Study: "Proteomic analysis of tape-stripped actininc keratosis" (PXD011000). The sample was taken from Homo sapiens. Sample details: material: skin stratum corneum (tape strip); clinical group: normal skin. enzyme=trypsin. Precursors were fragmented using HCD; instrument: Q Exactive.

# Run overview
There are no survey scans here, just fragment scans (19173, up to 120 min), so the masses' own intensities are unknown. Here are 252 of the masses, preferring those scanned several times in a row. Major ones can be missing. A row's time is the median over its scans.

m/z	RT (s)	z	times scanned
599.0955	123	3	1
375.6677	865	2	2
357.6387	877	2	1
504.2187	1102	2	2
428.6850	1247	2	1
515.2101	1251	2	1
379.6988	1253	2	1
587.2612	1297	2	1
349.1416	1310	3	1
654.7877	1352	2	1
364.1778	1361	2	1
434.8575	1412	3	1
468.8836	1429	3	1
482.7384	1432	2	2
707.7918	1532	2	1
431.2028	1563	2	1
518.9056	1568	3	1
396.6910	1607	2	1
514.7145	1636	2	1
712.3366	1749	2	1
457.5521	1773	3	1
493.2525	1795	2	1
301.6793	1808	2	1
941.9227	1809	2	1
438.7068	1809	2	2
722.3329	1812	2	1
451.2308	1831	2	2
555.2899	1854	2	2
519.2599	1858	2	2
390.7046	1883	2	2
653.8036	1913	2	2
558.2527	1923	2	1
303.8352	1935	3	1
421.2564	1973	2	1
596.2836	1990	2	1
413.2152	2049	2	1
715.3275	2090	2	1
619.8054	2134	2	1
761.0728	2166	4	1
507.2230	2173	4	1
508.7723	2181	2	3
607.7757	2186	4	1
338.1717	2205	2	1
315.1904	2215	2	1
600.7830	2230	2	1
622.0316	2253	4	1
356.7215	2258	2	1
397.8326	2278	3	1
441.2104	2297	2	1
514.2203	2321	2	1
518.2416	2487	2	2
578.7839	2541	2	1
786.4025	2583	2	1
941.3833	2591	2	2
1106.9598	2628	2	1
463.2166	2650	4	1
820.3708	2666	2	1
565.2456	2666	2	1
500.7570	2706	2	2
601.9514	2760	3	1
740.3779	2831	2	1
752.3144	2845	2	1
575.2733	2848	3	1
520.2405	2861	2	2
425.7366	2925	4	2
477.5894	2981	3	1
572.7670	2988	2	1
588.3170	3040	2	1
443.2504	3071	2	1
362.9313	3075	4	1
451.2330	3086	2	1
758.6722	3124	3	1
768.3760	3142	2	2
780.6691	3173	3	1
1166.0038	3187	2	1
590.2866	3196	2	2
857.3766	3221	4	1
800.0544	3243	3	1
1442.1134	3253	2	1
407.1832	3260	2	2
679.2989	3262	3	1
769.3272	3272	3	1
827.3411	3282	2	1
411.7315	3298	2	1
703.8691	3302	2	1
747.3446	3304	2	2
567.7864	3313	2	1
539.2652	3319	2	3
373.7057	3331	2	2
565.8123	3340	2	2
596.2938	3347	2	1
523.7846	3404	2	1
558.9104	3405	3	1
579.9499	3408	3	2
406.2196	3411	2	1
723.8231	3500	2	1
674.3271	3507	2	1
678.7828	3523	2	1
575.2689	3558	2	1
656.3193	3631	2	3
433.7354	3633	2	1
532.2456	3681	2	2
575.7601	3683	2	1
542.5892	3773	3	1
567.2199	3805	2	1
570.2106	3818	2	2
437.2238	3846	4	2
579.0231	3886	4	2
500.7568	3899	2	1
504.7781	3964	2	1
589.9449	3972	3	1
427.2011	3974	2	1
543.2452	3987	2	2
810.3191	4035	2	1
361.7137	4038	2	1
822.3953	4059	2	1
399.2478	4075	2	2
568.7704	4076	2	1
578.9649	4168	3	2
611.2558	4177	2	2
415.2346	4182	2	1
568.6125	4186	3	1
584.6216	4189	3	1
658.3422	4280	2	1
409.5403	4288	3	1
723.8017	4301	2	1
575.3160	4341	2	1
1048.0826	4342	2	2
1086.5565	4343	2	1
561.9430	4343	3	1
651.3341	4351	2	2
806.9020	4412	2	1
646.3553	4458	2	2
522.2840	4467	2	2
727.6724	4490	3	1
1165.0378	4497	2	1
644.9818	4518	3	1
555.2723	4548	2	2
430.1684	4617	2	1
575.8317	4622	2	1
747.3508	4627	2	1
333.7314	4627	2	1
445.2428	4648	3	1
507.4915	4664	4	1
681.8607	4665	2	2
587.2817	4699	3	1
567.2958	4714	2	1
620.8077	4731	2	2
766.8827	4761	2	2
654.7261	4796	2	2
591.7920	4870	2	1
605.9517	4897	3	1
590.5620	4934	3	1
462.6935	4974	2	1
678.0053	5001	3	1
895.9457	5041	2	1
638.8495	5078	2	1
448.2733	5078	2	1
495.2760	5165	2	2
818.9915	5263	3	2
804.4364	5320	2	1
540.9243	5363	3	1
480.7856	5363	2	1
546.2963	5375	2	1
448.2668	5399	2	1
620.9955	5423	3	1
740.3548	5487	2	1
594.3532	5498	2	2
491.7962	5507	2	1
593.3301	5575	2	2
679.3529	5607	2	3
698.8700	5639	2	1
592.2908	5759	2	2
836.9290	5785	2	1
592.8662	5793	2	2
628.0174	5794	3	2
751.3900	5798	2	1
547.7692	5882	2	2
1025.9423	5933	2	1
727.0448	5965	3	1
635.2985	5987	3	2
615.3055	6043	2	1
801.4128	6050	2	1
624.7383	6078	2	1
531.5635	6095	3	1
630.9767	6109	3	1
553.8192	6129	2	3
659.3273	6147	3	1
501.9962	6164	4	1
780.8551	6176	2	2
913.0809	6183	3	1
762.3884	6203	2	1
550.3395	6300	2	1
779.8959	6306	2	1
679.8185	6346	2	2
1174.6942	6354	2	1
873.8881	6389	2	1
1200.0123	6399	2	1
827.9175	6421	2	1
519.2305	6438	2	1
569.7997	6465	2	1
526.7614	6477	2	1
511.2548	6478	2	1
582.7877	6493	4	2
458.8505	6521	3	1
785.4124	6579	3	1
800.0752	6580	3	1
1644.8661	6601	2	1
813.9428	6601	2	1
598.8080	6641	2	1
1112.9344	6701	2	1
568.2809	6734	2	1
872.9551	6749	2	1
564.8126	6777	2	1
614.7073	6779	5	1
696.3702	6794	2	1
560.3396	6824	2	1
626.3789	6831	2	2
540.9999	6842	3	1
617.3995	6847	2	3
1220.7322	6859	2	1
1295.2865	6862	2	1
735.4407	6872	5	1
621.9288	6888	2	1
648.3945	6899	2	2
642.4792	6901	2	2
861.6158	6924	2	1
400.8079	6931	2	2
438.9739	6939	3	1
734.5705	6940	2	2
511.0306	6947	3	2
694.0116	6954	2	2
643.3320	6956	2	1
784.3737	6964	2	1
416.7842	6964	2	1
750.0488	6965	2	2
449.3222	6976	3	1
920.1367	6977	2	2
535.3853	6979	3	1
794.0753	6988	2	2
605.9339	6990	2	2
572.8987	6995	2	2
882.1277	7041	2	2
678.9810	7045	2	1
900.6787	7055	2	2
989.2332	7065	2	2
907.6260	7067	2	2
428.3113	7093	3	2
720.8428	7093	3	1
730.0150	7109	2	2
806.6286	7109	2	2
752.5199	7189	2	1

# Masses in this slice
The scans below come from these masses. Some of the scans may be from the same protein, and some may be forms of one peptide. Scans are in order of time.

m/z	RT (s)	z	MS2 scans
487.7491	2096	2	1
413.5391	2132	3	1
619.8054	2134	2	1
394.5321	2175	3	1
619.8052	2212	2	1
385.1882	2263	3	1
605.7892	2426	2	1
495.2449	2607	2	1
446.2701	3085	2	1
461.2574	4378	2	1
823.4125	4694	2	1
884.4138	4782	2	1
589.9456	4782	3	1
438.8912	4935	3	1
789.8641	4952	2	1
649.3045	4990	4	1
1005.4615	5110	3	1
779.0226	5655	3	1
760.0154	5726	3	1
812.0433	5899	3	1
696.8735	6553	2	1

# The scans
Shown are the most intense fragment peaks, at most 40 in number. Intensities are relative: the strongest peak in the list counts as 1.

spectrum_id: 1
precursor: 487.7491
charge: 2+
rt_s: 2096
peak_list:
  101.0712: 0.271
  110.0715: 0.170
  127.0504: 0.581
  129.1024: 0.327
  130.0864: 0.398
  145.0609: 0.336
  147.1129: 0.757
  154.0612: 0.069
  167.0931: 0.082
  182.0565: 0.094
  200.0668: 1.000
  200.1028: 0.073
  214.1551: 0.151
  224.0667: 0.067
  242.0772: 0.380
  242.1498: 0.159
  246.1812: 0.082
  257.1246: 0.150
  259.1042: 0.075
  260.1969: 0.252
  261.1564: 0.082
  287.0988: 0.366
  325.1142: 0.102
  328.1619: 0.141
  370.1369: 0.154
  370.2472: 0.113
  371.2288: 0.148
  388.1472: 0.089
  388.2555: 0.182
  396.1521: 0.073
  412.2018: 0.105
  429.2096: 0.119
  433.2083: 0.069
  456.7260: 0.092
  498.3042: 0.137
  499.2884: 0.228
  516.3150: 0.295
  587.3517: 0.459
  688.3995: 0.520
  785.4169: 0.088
Best candidate: (cam)-DNTAQQIK (75%)
From: Serpin B3 (SERPINB3, P29508), if the peptide is right
Peak assignments: 147.1129 -> y1, 260.1969 -> y2, 388.2555 -> y3, 516.3150 -> y4, 587.3517 -> y5, 688.3995 -> y6, 287.0988 -> b2, 388.1472 -> b3, 129.1024 -> y1-H2O, 130.0864 -> y1-NH3, 370.2472 -> y3-H2O, 371.2288 -> y3-NH3, 498.3042 -> y4-H2O, 499.2884 -> y4-NH3, 785.4169 -> y7-NH3, 370.1369 -> b3-H2O, 145.0609 -> a1, 259.1042 -> a2, 200.1028 -> int AQ, 214.1551 -> int QI-CO, 242.1498 -> int QI, 257.1246 -> int QQ, 328.1619 -> int AQQ, 429.2096 -> int TAQQ, 101.0712 -> Imm-Q

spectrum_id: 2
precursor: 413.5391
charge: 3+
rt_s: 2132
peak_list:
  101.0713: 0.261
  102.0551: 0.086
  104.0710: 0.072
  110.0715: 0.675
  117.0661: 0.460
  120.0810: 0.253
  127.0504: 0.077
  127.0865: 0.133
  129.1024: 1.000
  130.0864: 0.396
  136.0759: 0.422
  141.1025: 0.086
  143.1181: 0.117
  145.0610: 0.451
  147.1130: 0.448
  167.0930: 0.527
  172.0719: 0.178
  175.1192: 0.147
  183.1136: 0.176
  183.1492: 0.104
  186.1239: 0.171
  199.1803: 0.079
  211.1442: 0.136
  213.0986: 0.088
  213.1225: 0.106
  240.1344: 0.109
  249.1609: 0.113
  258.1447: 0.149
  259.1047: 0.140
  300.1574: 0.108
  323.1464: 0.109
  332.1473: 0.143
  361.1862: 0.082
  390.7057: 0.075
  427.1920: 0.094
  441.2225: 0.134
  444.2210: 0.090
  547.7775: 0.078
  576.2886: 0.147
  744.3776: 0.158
Best candidate: SGNVHH(cam)QFQK (70%)
From: Serpin B3 (SERPINB3, P29508) (or a close relative), if the peptide is right
Peak assignments: 147.1130 -> y1, 744.3776 -> y5, 441.2225 -> y6^2+, 547.7775 -> y8^2+, 576.2886 -> y9^2+, 145.0610 -> b2, 259.1047 -> b3, 129.1024 -> y1-H2O, 130.0864 -> y1-NH3, 258.1447 -> y2-NH3, 127.0504 -> b2-H2O, 117.0661 -> a2, 172.0719 -> int GN, 323.1464 -> int H(cam)Q, 332.1473 -> int HH(cam), 101.0713 -> Imm-Q, 110.0715 -> Imm-H, 120.0810 -> Imm-F

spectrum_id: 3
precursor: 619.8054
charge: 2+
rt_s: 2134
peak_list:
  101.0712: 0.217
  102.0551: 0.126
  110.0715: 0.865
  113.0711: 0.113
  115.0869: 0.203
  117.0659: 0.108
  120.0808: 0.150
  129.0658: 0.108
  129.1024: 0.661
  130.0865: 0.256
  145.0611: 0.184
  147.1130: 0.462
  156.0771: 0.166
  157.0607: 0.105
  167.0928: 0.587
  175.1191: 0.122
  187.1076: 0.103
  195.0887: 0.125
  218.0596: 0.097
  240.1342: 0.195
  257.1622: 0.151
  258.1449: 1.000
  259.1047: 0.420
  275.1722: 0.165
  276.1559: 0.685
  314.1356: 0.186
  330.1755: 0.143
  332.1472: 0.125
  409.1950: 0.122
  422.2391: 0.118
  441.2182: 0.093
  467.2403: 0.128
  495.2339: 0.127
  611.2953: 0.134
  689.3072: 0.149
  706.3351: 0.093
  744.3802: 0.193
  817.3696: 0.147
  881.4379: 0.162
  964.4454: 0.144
Best candidate: SGNVHH(cam)QFQK (90%)
From: Serpin B3 (SERPINB3, P29508) (or a close relative)
Peak assignments: 147.1130 -> y1, 275.1722 -> y2, 422.2391 -> y3, 744.3802 -> y5, 881.4379 -> y6, 441.2182 -> y6^2+, 145.0611 -> b2, 259.1047 -> b3, 495.2339 -> b5, 689.3072 -> b6, 817.3696 -> b7, 409.1950 -> b7^2+, 964.4454 -> b8, 129.1024 -> y1-H2O, 130.0865 -> y1-NH3, 257.1622 -> y2-H2O, 258.1449 -> y2-NH3, 117.0659 -> a2, 467.2403 -> a5, 611.2953 -> prec-NH3^2+, 332.1472 -> int HH(cam), 101.0712 -> Imm-Q, 110.0715 -> Imm-H, 120.0808 -> Imm-F

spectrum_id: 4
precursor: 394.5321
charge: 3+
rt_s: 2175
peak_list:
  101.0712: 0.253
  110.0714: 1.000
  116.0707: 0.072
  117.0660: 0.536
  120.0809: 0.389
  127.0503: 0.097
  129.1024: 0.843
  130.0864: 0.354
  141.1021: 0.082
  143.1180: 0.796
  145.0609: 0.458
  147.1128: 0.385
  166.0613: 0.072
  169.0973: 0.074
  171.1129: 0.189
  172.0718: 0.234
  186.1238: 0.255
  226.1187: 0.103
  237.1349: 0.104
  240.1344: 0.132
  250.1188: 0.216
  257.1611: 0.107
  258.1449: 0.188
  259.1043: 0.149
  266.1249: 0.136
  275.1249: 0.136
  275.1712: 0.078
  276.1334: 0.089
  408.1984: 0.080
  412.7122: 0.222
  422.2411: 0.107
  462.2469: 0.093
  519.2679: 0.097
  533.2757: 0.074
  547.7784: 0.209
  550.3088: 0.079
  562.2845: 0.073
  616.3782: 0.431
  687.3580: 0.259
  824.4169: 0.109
Against scan 3, the neutral mass is about 57.02 Da lighter. The peaks in common include that scan's b2, b3, y1, y2 and y3. Moved by the same mass, divided by the ion's charge: that scan's y5 to 687.3580, y6 to 824.4169, y6^2+ to 412.7122.
Best candidate: SGNVHHQFQK (99%)
From: Serpin B3 (SERPINB3, P29508) (or a close relative)
Peak assignments: 147.1128 -> y1, 275.1712 -> y2, 422.2411 -> y3, 687.3580 -> y5, 824.4169 -> y6, 412.7122 -> y6^2+, 462.2469 -> y7^2+, 519.2679 -> y8^2+, 547.7784 -> y9^2+, 145.0609 -> b2, 259.1043 -> b3, 129.1024 -> y1-H2O, 130.0864 -> y1-NH3, 257.1611 -> y2-H2O, 258.1449 -> y2-NH3, 533.2757 -> y4-NH3, 127.0503 -> b2-H2O, 117.0660 -> a2, 172.0718 -> int GN, 237.1349 -> int VH, 266.1249 -> int HQ, 275.1249 -> int HH, 276.1334 -> int QF, 408.1984 -> int GNVH, 101.0712 -> Imm-Q, 110.0714 -> Imm-H, 120.0809 -> Imm-F

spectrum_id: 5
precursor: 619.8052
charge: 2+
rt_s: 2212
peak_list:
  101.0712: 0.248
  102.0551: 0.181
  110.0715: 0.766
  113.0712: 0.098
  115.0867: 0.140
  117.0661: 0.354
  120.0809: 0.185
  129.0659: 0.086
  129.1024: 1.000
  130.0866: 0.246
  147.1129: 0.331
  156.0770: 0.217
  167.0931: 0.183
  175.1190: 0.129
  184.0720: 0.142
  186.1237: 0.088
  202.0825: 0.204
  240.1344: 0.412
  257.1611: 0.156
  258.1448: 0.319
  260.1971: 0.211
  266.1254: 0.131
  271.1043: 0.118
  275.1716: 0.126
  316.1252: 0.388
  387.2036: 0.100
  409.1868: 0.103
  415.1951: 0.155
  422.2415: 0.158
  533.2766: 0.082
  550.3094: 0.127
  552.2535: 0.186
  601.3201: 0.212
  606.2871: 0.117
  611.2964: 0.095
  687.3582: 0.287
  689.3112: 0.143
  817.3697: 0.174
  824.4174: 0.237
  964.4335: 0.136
Same precursor as scan 3. A modification may sit on another residue here, which would move the fragments between the two sites. Recurring here: that scan's b6, b7, b7^2+, b8, y1, y2 and y3.
Best candidate: (cam)-SGNVHHQFQK (75%)
From: Serpin B3 (SERPINB3, P29508) (or a close relative), if the peptide is right
Peak assignments: 147.1129 -> y1, 275.1716 -> y2, 422.2415 -> y3, 687.3582 -> y5, 824.4174 -> y6, 202.0825 -> b2, 316.1252 -> b3, 415.1951 -> b4, 552.2535 -> b5, 689.3112 -> b6, 817.3697 -> b7, 409.1868 -> b7^2+, 964.4335 -> b8, 129.1024 -> y1-H2O, 130.0866 -> y1-NH3, 257.1611 -> y2-H2O, 258.1448 -> y2-NH3, 533.2766 -> y4-NH3, 184.0720 -> b2-H2O, 117.0661 -> a1, 611.2964 -> prec-NH3^2+, 266.1254 -> int HQ, 101.0712 -> Imm-Q, 110.0715 -> Imm-H, 120.0809 -> Imm-F

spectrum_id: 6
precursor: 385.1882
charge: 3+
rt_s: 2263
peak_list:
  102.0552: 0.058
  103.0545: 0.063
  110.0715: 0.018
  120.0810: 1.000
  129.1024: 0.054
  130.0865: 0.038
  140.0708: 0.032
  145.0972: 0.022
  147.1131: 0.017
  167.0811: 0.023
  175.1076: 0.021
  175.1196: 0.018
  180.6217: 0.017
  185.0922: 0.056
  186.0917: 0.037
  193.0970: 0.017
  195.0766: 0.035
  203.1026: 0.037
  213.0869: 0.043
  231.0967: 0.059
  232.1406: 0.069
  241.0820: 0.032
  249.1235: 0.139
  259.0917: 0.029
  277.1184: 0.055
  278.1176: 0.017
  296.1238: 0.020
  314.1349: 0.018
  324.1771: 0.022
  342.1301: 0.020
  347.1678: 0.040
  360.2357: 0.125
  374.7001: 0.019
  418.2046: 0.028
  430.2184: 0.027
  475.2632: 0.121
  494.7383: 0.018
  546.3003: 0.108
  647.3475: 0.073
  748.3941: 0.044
Best candidate: FEETTADGRK (99%)
From: Fatty acid-binding protein 5 (FABP5, Q01469)
Peak assignments: 147.1131 -> y1, 360.2357 -> y3, 180.6217 -> y3^2+, 475.2632 -> y4, 546.3003 -> y5, 647.3475 -> y6, 324.1771 -> y6^2+, 748.3941 -> y7, 374.7001 -> y7^2+, 277.1184 -> b2, 129.1024 -> y1-H2O, 130.0865 -> y1-NH3, 430.2184 -> y8-H2O^2+, 494.7383 -> y9-H2O^2+, 249.1235 -> a2, 175.1076 -> int TT-CO, 185.0922 -> int TT-H2O, 203.1026 -> int TT, 213.0869 -> int ET-H2O, 231.0967 -> int ET, 241.0820 -> int EE-H2O, 259.0917 -> int EE, 102.0552 -> Imm-E, 120.0810 -> Imm-F

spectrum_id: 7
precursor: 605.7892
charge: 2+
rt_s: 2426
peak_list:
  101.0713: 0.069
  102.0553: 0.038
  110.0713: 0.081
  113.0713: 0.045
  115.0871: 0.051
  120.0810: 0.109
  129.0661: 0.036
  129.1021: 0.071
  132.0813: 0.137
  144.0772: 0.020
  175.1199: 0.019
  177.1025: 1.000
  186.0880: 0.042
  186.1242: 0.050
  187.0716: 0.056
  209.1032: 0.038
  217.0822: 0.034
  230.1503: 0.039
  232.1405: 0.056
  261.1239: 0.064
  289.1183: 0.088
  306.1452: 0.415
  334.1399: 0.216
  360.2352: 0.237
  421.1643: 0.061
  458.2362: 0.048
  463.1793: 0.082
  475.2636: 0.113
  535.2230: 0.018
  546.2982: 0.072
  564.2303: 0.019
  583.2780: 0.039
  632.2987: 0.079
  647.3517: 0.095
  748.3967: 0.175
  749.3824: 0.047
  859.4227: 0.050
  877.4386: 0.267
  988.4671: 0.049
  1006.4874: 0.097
Compared with scan 6, the neutral mass is about 57.02 Da heavier. Recurring here: that scan's y3, y4, y5, y6 and y7. Moved by the same mass: that scan's b2 to 334.1399.
Best candidate: (cam)-FEETTADGRK (85%)
From: Fatty acid-binding protein 5 (FABP5, Q01469)
Peak assignments: 360.2352 -> y3, 475.2636 -> y4, 546.2982 -> y5, 647.3517 -> y6, 748.3967 -> y7, 877.4386 -> y8, 1006.4874 -> y9, 334.1399 -> b2, 463.1793 -> b3, 564.2303 -> b4, 129.1021 -> y1-H2O, 458.2362 -> y4-NH3, 859.4227 -> y8-H2O, 988.4671 -> y9-H2O, 177.1025 -> a1, 306.1452 -> a2, 187.0716 -> int AD, 102.0553 -> Imm-E, 120.0810 -> Imm-F

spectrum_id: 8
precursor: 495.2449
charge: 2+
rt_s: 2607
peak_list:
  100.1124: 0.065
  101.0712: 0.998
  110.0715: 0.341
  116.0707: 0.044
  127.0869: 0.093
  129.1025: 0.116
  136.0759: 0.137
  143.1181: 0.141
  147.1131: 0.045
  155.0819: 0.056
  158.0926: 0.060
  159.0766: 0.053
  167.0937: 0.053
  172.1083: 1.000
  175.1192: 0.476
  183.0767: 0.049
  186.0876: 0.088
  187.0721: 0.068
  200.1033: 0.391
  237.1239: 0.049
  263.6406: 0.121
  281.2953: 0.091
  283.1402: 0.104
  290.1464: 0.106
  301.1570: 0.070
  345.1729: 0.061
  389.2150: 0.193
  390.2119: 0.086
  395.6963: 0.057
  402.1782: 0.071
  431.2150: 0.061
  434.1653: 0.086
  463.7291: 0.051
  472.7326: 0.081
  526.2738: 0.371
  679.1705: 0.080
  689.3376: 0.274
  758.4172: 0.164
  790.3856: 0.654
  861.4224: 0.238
Best candidate: (cam)-AATYHVDR (85%)
From: Serpin B3 (SERPINB3, P29508) (or a close relative)
Peak assignments: 175.1192 -> y1, 290.1464 -> y2, 389.2150 -> y3, 526.2738 -> y4, 263.6406 -> y4^2+, 689.3376 -> y5, 345.1729 -> y5^2+, 790.3856 -> y6, 395.6963 -> y6^2+, 861.4224 -> y7, 431.2150 -> y7^2+, 200.1033 -> b2, 158.0926 -> y1-NH3, 283.1402 -> b3-H2O, 101.0712 -> a1, 172.1083 -> a2, 402.1782 -> int TYH, 110.0715 -> Imm-H, 136.0759 -> Imm-Y

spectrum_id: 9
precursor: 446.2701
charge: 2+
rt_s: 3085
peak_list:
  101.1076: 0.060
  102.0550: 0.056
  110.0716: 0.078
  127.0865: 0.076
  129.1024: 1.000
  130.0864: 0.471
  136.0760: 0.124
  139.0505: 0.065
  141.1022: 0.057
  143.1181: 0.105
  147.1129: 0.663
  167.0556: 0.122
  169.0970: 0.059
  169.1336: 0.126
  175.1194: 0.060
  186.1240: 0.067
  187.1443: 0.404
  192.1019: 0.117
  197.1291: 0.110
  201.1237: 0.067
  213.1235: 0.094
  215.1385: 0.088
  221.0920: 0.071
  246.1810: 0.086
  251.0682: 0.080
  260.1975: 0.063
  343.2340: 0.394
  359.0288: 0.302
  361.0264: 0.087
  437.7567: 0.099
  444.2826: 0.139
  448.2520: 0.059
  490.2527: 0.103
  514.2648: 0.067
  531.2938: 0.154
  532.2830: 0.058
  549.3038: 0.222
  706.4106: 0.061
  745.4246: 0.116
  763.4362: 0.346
Best candidate: KGYVTPVK (99%)
From: Cathepsin L2 (CTSV, O60911) (or a close relative)
Peak assignments: 147.1129 -> y1, 246.1810 -> y2, 343.2340 -> y3, 444.2826 -> y4, 706.4106 -> y6, 763.4362 -> y7, 186.1240 -> b2, 448.2520 -> b4, 549.3038 -> b5, 745.4246 -> b7, 129.1024 -> y1-H2O, 130.0864 -> y1-NH3, 169.0970 -> b2-NH3, 531.2938 -> b5-H2O, 101.1076 -> a1, 437.7567 -> prec-NH3^2+, 169.1336 -> int PV-CO, 197.1291 -> int PV, 201.1237 -> int VT, 221.0920 -> int GY, 136.0760 -> Imm-Y

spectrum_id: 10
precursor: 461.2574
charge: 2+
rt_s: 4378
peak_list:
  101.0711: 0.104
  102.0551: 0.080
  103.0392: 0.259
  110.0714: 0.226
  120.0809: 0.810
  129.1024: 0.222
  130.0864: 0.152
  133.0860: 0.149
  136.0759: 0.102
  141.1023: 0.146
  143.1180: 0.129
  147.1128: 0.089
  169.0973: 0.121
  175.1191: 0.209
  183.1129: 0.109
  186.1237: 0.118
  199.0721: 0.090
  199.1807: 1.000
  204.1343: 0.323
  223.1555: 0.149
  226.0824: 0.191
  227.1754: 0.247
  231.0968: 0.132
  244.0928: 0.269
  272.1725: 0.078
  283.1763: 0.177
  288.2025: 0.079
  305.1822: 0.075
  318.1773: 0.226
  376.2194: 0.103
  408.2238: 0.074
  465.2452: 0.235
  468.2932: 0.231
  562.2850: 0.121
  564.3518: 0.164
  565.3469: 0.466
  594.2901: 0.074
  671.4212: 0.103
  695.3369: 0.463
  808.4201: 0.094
Best candidate: LLTE(cam)FNK (40%)
From: Serpin B3 (SERPINB3, P29508) (or a close relative), if the peptide is right
Peak assignments: 147.1128 -> y1, 408.2238 -> y3, 594.2901 -> y4, 695.3369 -> y5, 808.4201 -> y6, 227.1754 -> b2, 129.1024 -> y1-H2O, 130.0864 -> y1-NH3, 199.1807 -> a2, 120.0809 -> Imm-F

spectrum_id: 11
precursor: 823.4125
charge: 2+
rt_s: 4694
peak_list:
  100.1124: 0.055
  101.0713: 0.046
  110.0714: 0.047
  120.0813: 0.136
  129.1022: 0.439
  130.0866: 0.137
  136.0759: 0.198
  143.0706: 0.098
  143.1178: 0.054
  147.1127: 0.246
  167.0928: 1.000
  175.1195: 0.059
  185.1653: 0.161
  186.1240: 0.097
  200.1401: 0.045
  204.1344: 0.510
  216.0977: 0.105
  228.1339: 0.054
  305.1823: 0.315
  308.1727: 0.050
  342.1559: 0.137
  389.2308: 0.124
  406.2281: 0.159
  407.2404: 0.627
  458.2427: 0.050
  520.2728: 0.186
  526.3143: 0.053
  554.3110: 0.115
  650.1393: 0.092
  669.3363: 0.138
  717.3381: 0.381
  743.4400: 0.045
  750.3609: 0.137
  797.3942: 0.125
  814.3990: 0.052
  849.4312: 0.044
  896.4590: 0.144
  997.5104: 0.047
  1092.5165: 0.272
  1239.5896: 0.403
Best candidate: VLH(cam)FDQVTENTTGK (85%)
From: Serpin B3 (SERPINB3, P29508)
Peak assignments: 147.1127 -> y1, 204.1344 -> y2, 305.1823 -> y3, 406.2281 -> y4, 520.2728 -> y5, 750.3609 -> y7, 849.4312 -> y8, 1092.5165 -> y10, 1239.5896 -> y11, 717.3381 -> y12^2+, 407.2404 -> b3, 554.3110 -> b4, 669.3363 -> b5, 797.3942 -> b6, 896.4590 -> b7, 997.5104 -> b8, 129.1022 -> y1-H2O, 130.0866 -> y1-NH3, 186.1240 -> y2-H2O, 389.2308 -> b3-H2O, 185.1653 -> a2, 526.3143 -> a4, 200.1401 -> int QV-CO, 216.0977 -> int NT, 228.1339 -> int QV, 308.1727 -> int LH(cam), 342.1559 -> int H(cam)F, 101.0713 -> Imm-Q, 110.0714 -> Imm-H, 120.0813 -> Imm-F

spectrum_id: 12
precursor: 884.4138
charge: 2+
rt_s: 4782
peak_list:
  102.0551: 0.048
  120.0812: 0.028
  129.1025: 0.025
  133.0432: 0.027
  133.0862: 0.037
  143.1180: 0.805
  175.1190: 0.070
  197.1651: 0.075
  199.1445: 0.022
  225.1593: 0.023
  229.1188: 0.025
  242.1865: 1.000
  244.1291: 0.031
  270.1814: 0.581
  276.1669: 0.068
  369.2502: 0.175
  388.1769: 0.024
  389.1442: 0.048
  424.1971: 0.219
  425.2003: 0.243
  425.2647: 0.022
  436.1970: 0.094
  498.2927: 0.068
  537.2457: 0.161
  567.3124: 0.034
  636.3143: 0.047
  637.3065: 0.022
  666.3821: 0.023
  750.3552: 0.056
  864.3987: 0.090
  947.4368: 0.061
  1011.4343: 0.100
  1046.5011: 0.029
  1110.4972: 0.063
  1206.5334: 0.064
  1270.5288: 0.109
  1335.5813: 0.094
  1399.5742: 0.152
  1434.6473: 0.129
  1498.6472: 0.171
Best candidate: (cam)-LVVEC(cam)VM(ox)NNVTC(cam)TR (70%)
From: Fatty acid-binding protein 5 (FABP5, Q01469), if the peptide is right
Peak assignments: 175.1190 -> y1, 276.1669 -> y2, 436.1970 -> y3, 537.2457 -> y4, 636.3143 -> y5, 750.3552 -> y6, 864.3987 -> y7, 1011.4343 -> y8, 1110.4972 -> y9, 1270.5288 -> y10, 1399.5742 -> y11, 1498.6472 -> y12, 270.1814 -> b2, 369.2502 -> b3, 498.2927 -> b4, 947.4368 -> y8-CH4SO, 1046.5011 -> y9-CH4SO, 1206.5334 -> y10-CH4SO, 1335.5813 -> y11-CH4SO, 1434.6473 -> y12-CH4SO, 143.1180 -> a1, 242.1865 -> a2, 199.1445 -> int VV, 229.1188 -> int VE, 102.0551 -> Imm-E, 133.0432 -> Imm-C(cam)

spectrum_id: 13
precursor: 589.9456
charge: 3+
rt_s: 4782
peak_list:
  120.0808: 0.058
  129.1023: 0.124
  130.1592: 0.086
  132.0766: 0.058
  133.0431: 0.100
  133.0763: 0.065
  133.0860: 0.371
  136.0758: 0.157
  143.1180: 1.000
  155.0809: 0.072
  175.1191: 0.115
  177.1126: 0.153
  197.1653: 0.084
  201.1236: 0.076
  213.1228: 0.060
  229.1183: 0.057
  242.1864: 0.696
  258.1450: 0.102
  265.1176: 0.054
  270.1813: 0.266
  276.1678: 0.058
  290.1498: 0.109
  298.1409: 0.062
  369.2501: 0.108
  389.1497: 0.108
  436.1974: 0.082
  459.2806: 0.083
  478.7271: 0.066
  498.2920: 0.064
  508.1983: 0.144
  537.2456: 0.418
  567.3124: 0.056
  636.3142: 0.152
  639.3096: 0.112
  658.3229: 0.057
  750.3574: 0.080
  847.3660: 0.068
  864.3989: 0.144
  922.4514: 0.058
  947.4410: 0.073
Best candidate: (cam)-LVVEC(cam)VM(ox)NNVTC(cam)TR (70%)
From: Fatty acid-binding protein 5 (FABP5, Q01469), if the peptide is right
Peak assignments: 175.1191 -> y1, 276.1678 -> y2, 436.1974 -> y3, 537.2456 -> y4, 636.3142 -> y5, 750.3574 -> y6, 864.3989 -> y7, 270.1813 -> b2, 369.2501 -> b3, 498.2920 -> b4, 658.3229 -> b5, 847.3660 -> y7-NH3, 947.4410 -> y8-CH4SO, 143.1180 -> a1, 242.1864 -> a2, 201.1236 -> int VT, 229.1183 -> int VE, 389.1497 -> int VEC(cam), 133.0431 -> Imm-C(cam)

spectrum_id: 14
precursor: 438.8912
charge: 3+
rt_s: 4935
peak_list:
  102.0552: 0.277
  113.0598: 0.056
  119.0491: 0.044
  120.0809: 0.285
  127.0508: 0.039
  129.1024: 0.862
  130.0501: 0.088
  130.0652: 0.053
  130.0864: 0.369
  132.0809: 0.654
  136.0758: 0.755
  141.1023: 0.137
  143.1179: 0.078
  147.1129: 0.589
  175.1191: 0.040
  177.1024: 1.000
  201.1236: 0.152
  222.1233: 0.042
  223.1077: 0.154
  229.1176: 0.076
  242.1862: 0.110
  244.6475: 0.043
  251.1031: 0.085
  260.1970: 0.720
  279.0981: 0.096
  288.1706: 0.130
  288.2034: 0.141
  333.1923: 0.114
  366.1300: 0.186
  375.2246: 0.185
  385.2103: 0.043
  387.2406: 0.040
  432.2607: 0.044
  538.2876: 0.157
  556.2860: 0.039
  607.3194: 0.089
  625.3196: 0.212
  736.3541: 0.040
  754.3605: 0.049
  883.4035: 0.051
Best candidate: (cam)-FKVEESYDLK (75%)
From: Serpin B3 (SERPINB3, P29508), if the peptide is right
Peak assignments: 147.1129 -> y1, 260.1970 -> y2, 375.2246 -> y3, 538.2876 -> y4, 625.3196 -> y5, 754.3605 -> y6, 883.4035 -> y7, 333.1923 -> b2, 432.2607 -> b3, 129.1024 -> y1-H2O, 130.0864 -> y1-NH3, 242.1862 -> y2-H2O, 736.3541 -> y6-H2O, 177.1024 -> a1, 201.1236 -> int VE-CO, 223.1077 -> int SY-CO, 229.1176 -> int VE, 251.1031 -> int SY, 279.0981 -> int YD, 366.1300 -> int SYD, 102.0552 -> Imm-E, 120.0809 -> Imm-F, 136.0758 -> Imm-Y

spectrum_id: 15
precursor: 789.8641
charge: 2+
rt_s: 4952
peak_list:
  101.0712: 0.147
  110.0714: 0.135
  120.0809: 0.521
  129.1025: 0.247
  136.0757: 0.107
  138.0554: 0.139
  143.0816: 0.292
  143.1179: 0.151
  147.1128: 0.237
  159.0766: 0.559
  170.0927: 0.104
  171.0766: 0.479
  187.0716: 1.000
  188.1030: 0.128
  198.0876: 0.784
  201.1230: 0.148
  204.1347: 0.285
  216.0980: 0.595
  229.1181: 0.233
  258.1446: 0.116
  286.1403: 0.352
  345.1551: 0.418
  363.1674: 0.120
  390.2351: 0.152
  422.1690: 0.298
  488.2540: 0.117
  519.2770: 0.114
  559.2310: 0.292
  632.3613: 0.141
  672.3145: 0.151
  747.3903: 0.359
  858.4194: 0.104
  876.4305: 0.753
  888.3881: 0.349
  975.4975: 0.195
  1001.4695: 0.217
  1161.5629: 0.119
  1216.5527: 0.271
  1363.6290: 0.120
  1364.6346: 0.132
Best candidate: (cam)-GTFSQLSELHC(cam)DK (55%)
From: Hemoglobin subunit delta (HBD, P02042) (or a close relative), if the peptide is right
Peak assignments: 147.1128 -> y1, 422.1690 -> y3, 559.2310 -> y4, 672.3145 -> y5, 888.3881 -> y7, 1001.4695 -> y8, 1216.5527 -> y10, 1363.6290 -> y11, 216.0980 -> b2, 363.1674 -> b3, 129.1025 -> y1-H2O, 198.0876 -> b2-H2O, 345.1551 -> b3-H2O, 188.1030 -> a2, 201.1230 -> int LS, 101.0712 -> Imm-Q, 110.0714 -> Imm-H, 120.0809 -> Imm-F, 1364.6346 -> y11 M+1

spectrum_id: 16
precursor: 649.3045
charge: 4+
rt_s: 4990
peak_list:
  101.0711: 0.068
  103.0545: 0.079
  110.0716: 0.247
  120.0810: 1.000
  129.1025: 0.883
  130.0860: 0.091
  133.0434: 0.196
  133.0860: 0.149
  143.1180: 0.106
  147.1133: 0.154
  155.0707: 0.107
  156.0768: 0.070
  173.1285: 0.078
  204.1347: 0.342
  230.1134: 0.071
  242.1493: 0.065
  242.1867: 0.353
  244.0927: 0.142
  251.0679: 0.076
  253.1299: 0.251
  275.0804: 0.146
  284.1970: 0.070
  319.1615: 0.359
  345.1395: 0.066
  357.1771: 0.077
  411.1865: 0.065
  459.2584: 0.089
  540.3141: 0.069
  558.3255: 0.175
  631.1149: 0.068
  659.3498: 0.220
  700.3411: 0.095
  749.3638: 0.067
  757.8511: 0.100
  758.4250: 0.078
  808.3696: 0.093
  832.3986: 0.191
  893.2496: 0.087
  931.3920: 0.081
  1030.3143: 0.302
Best candidate: KTQTVC(cam)NFTDGALVQHQEW(diox)DGK (35%)
From: Fatty acid-binding protein 5 (FABP5, Q01469), if the peptide is right
Peak assignments: 147.1133 -> y1, 204.1347 -> y2, 319.1615 -> y3, 931.3920 -> y7, 700.3411 -> y12^2+, 757.8511 -> y13^2+, 808.3696 -> y14^2+, 459.2584 -> b4, 558.3255 -> b5, 832.3986 -> b7, 129.1025 -> y1-H2O, 130.0860 -> y1-NH3, 540.3141 -> b5-H2O, 230.1134 -> int TQ, 242.1493 -> int GAL, 244.0927 -> int DGA, 275.0804 -> int C(cam)N, 284.1970 -> int ALV, 345.1395 -> int TDGA, 357.1771 -> int DGAL, 101.0711 -> Imm-Q, 110.0716 -> Imm-H, 120.0810 -> Imm-F, 133.0434 -> Imm-C(cam)

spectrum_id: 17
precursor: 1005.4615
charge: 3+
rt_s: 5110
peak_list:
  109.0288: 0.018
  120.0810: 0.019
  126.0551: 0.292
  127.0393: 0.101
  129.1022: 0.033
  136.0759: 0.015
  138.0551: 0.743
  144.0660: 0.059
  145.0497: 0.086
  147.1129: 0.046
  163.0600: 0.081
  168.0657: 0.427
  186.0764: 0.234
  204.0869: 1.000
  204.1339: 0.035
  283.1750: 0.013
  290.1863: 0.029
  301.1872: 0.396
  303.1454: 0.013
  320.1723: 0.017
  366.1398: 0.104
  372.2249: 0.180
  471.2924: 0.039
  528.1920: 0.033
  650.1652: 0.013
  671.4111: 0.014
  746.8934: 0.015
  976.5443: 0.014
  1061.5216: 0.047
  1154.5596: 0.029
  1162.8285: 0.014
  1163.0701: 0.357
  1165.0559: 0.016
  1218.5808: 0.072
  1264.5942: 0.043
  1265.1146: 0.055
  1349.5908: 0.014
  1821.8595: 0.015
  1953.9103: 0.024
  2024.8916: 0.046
Best candidate: YRPENSVAN(HexNAc2Hex3)DTGFTVVAPGK (90%)
From: Cathepsin L2 (CTSV, O60911)
Peak assignments: 147.1129 -> y1, 204.1339 -> y2, 301.1872 -> y3, 372.2249 -> y4, 471.2924 -> y5, 671.4111 -> y7, 976.5443 -> y10, 320.1723 -> b2, 1821.8595 -> b17, 129.1022 -> y1-H2O, 283.1750 -> y3-H2O, 303.1454 -> b2-NH3, 138.0551 -> HexNAc fragment, 144.0660 -> HexNAc fragment, 168.0657 -> HexNAc-2H2O, 186.0764 -> HexNAc-H2O, 204.0869 -> HexNAc, 366.1398 -> HexHexNAc, 528.1920 -> Hex2HexNAc, 1061.5216 -> Y0^2+, 1163.0701 -> Y1^2+, 120.0810 -> Imm-F, 136.0759 -> Imm-Y

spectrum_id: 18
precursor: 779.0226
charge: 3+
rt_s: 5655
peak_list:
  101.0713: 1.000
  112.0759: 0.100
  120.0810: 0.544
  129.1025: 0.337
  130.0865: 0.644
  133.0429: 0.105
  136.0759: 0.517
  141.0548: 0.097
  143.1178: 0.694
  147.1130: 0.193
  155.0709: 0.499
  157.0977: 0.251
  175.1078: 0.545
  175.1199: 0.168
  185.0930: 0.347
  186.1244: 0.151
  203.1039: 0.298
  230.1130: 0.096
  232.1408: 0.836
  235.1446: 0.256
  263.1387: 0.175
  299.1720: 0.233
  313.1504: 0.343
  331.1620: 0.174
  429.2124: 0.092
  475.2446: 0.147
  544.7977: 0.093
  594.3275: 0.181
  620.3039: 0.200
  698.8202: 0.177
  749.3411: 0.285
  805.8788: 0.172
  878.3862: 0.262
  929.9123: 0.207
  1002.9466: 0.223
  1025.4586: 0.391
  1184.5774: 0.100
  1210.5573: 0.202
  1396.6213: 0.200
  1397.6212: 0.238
Best candidate: TTQFSC(cam)TLGE(cam)KFEETTADGR (45%) or TTQFSC(cam)TLGEK(cam)FEETTADGR (40%)
From: Fatty acid-binding protein 5 (FABP5, Q01469)
Peak assignments (top candidate): 175.1199 -> y1, 232.1408 -> y2, 620.3039 -> y6, 749.3411 -> y7, 878.3862 -> y8, 1025.4586 -> y9, 1396.6213 -> y12, 698.8202 -> y12^2+, 805.8788 -> y14^2+, 1002.9466 -> y17^2+, 203.1039 -> b2, 331.1620 -> b3, 185.0930 -> b2-H2O, 313.1504 -> b3-H2O, 175.1078 -> a2, 230.1130 -> int TQ, 101.0713 -> Imm-Q, 120.0810 -> Imm-F, 133.0429 -> Imm-C(cam), 1397.6212 -> y12 M+1

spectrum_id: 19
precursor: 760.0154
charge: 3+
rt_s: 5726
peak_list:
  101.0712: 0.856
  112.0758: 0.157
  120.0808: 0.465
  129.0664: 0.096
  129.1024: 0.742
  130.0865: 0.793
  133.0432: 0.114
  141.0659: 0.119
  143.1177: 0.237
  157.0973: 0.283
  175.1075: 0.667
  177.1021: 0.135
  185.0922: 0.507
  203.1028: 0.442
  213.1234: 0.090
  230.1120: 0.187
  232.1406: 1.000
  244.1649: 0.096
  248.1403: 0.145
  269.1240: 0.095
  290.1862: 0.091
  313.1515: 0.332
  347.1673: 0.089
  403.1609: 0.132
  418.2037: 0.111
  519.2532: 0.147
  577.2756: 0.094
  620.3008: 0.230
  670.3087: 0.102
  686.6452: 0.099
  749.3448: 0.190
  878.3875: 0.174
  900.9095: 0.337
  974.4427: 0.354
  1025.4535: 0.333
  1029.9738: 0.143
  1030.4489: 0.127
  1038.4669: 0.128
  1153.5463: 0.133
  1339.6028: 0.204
Best candidate: TTQFSC(cam)TLGEKFEETTADGR (99%)
From: Fatty acid-binding protein 5 (FABP5, Q01469)
Peak assignments: 232.1406 -> y2, 347.1673 -> y3, 418.2037 -> y4, 519.2532 -> y5, 620.3008 -> y6, 749.3448 -> y7, 878.3875 -> y8, 1025.4535 -> y9, 1153.5463 -> y10, 577.2756 -> y10^2+, 1339.6028 -> y12, 670.3087 -> y12^2+, 900.9095 -> y16^2+, 974.4427 -> y17^2+, 1038.4669 -> y18^2+, 203.1028 -> b2, 185.0922 -> b2-H2O, 313.1515 -> b3-H2O, 175.1075 -> a2, 230.1120 -> int TQ, 101.0712 -> Imm-Q, 120.0808 -> Imm-F, 133.0432 -> Imm-C(cam)

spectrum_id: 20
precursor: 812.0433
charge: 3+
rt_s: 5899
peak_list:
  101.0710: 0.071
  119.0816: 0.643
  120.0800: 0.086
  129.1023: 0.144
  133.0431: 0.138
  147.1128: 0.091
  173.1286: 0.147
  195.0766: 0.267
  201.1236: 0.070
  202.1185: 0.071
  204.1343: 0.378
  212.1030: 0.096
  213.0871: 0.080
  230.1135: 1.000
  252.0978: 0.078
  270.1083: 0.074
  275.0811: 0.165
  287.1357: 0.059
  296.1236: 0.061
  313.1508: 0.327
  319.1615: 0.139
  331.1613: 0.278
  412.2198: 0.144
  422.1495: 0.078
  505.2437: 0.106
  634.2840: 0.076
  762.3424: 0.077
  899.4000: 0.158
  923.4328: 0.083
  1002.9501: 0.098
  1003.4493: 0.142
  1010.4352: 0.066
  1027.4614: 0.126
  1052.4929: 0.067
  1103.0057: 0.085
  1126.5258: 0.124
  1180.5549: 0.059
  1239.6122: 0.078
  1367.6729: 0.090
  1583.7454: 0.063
Best candidate: TQTVC(cam)NFTDGALVQHQEWDGK (99%)
From: Fatty acid-binding protein 5 (FABP5, Q01469) (or a close relative)
Peak assignments: 147.1128 -> y1, 204.1343 -> y2, 319.1615 -> y3, 505.2437 -> y4, 634.2840 -> y5, 762.3424 -> y6, 899.4000 -> y7, 1027.4614 -> y8, 1126.5258 -> y9, 1239.6122 -> y10, 1367.6729 -> y12, 1583.7454 -> y14, 1002.9501 -> y17^2+, 1103.0057 -> y19^2+, 230.1135 -> b2, 331.1613 -> b3, 129.1023 -> y1-H2O, 1010.4352 -> y8-NH3, 212.1030 -> b2-H2O, 213.0871 -> b2-NH3, 313.1508 -> b3-H2O, 412.2198 -> b4-H2O, 202.1185 -> a2, 173.1286 -> int TV-CO, 201.1236 -> int TV, 275.0811 -> int C(cam)N, 422.1495 -> int C(cam)NF, 101.0710 -> Imm-Q, 120.0800 -> Imm-F, 133.0431 -> Imm-C(cam), 1003.4493 -> y17^2+ M+1

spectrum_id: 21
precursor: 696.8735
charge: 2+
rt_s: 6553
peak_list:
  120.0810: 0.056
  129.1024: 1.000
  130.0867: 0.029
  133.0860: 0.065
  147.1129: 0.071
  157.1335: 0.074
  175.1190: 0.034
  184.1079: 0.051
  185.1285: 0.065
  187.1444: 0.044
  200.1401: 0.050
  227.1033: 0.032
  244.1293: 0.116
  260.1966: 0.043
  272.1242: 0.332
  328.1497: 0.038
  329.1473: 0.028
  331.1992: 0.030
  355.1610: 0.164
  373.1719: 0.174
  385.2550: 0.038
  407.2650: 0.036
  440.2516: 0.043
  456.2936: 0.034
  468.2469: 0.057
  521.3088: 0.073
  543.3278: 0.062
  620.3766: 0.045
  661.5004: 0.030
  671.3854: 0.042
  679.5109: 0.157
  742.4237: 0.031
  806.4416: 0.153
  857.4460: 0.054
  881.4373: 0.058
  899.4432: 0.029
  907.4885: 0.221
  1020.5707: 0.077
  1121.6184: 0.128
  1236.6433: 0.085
Best candidate: (cam)-VDTLTGEVNFLK (85%)
From: Keratin, type II cytoskeletal 1b (KRT77, Q7Z794) (or a close relative)
Peak assignments: 147.1129 -> y1, 260.1966 -> y2, 407.2650 -> y3, 521.3088 -> y4, 620.3766 -> y5, 806.4416 -> y7, 907.4885 -> y8, 1020.5707 -> y9, 1121.6184 -> y10, 1236.6433 -> y11, 272.1242 -> b2, 373.1719 -> b3, 130.0867 -> y1-NH3, 355.1610 -> b3-H2O, 468.2469 -> b4-H2O, 129.1024 -> a1, 244.1293 -> a2, 120.0810 -> Imm-F

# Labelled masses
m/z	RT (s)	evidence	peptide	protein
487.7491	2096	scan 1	(cam)-DNTAQQIK (uncertain)	SERPINB3, if the peptide is right
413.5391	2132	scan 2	SGNVHH(cam)QFQK (uncertain)	SERPINB3 (or a close relative), if the peptide is right
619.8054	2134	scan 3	SGNVHH(cam)QFQK	SERPINB3 (or a close relative)
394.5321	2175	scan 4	SGNVHHQFQK	SERPINB3 (or a close relative)
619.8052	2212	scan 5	(cam)-SGNVHHQFQK (uncertain)	SERPINB3 (or a close relative), if the peptide is right
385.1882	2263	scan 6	FEETTADGRK	FABP5
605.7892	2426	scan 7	(cam)-FEETTADGRK	FABP5
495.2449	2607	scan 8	(cam)-AATYHVDR	SERPINB3 (or a close relative)
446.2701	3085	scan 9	KGYVTPVK	CTSV (or a close relative)
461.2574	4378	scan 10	LLTE(cam)FNK (only a guess)	SERPINB3 (or a close relative), if the peptide is right
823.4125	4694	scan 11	VLH(cam)FDQVTENTTGK	SERPINB3
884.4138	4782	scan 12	(cam)-LVVEC(cam)VM(ox)NNVTC(cam)TR (uncertain)	FABP5, if the peptide is right
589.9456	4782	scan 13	(cam)-LVVEC(cam)VM(ox)NNVTC(cam)TR (uncertain)	FABP5, if the peptide is right
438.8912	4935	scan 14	(cam)-FKVEESYDLK (uncertain)	SERPINB3, if the peptide is right
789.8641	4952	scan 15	(cam)-GTFSQLSELHC(cam)DK (uncertain)	HBD (or a close relative), if the peptide is right
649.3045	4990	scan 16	KTQTVC(cam)NFTDGALVQHQEW(diox)DGK (only a guess)	FABP5, if the peptide is right
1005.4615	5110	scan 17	YRPENSVAN(HexNAc2Hex3)DTGFTVVAPGK	CTSV
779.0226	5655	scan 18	TTQFSC(cam)TLGE(cam)KFEETTADGR (site uncertain)	FABP5
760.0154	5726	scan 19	TTQFSC(cam)TLGEKFEETTADGR	FABP5
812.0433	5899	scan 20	TQTVC(cam)NFTDGALVQHQEWDGK	FABP5 (or a close relative)
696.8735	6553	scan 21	(cam)-VDTLTGEVNFLK	KRT77 (or a close relative)

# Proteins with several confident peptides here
- Scans 3, 4, 8 and 11: 3 peptides of Serpin B3 (SERPINB3, P29508). These scans cover residues 56-87 of its 390 residues. 2 of the peptides could also come from a close relative. Scans 1, 2, 5, 10 and 14 may belong here too.
- Scans 6, 7, 18, 19 and 20: 3 peptides of Fatty acid-binding protein 5 (FABP5, Q01469). These scans cover residues 62-103 of its 135 residues. 1 of the peptides could also come from a close relative. Scans 12, 13 and 16 may belong here too.
- Scans 9 and 17: 2 peptides of Cathepsin L2 (CTSV, O60911). These scans cover residues 123-130 and 213-232 of its 334 residues. 1 of the peptides could also come from a close relative.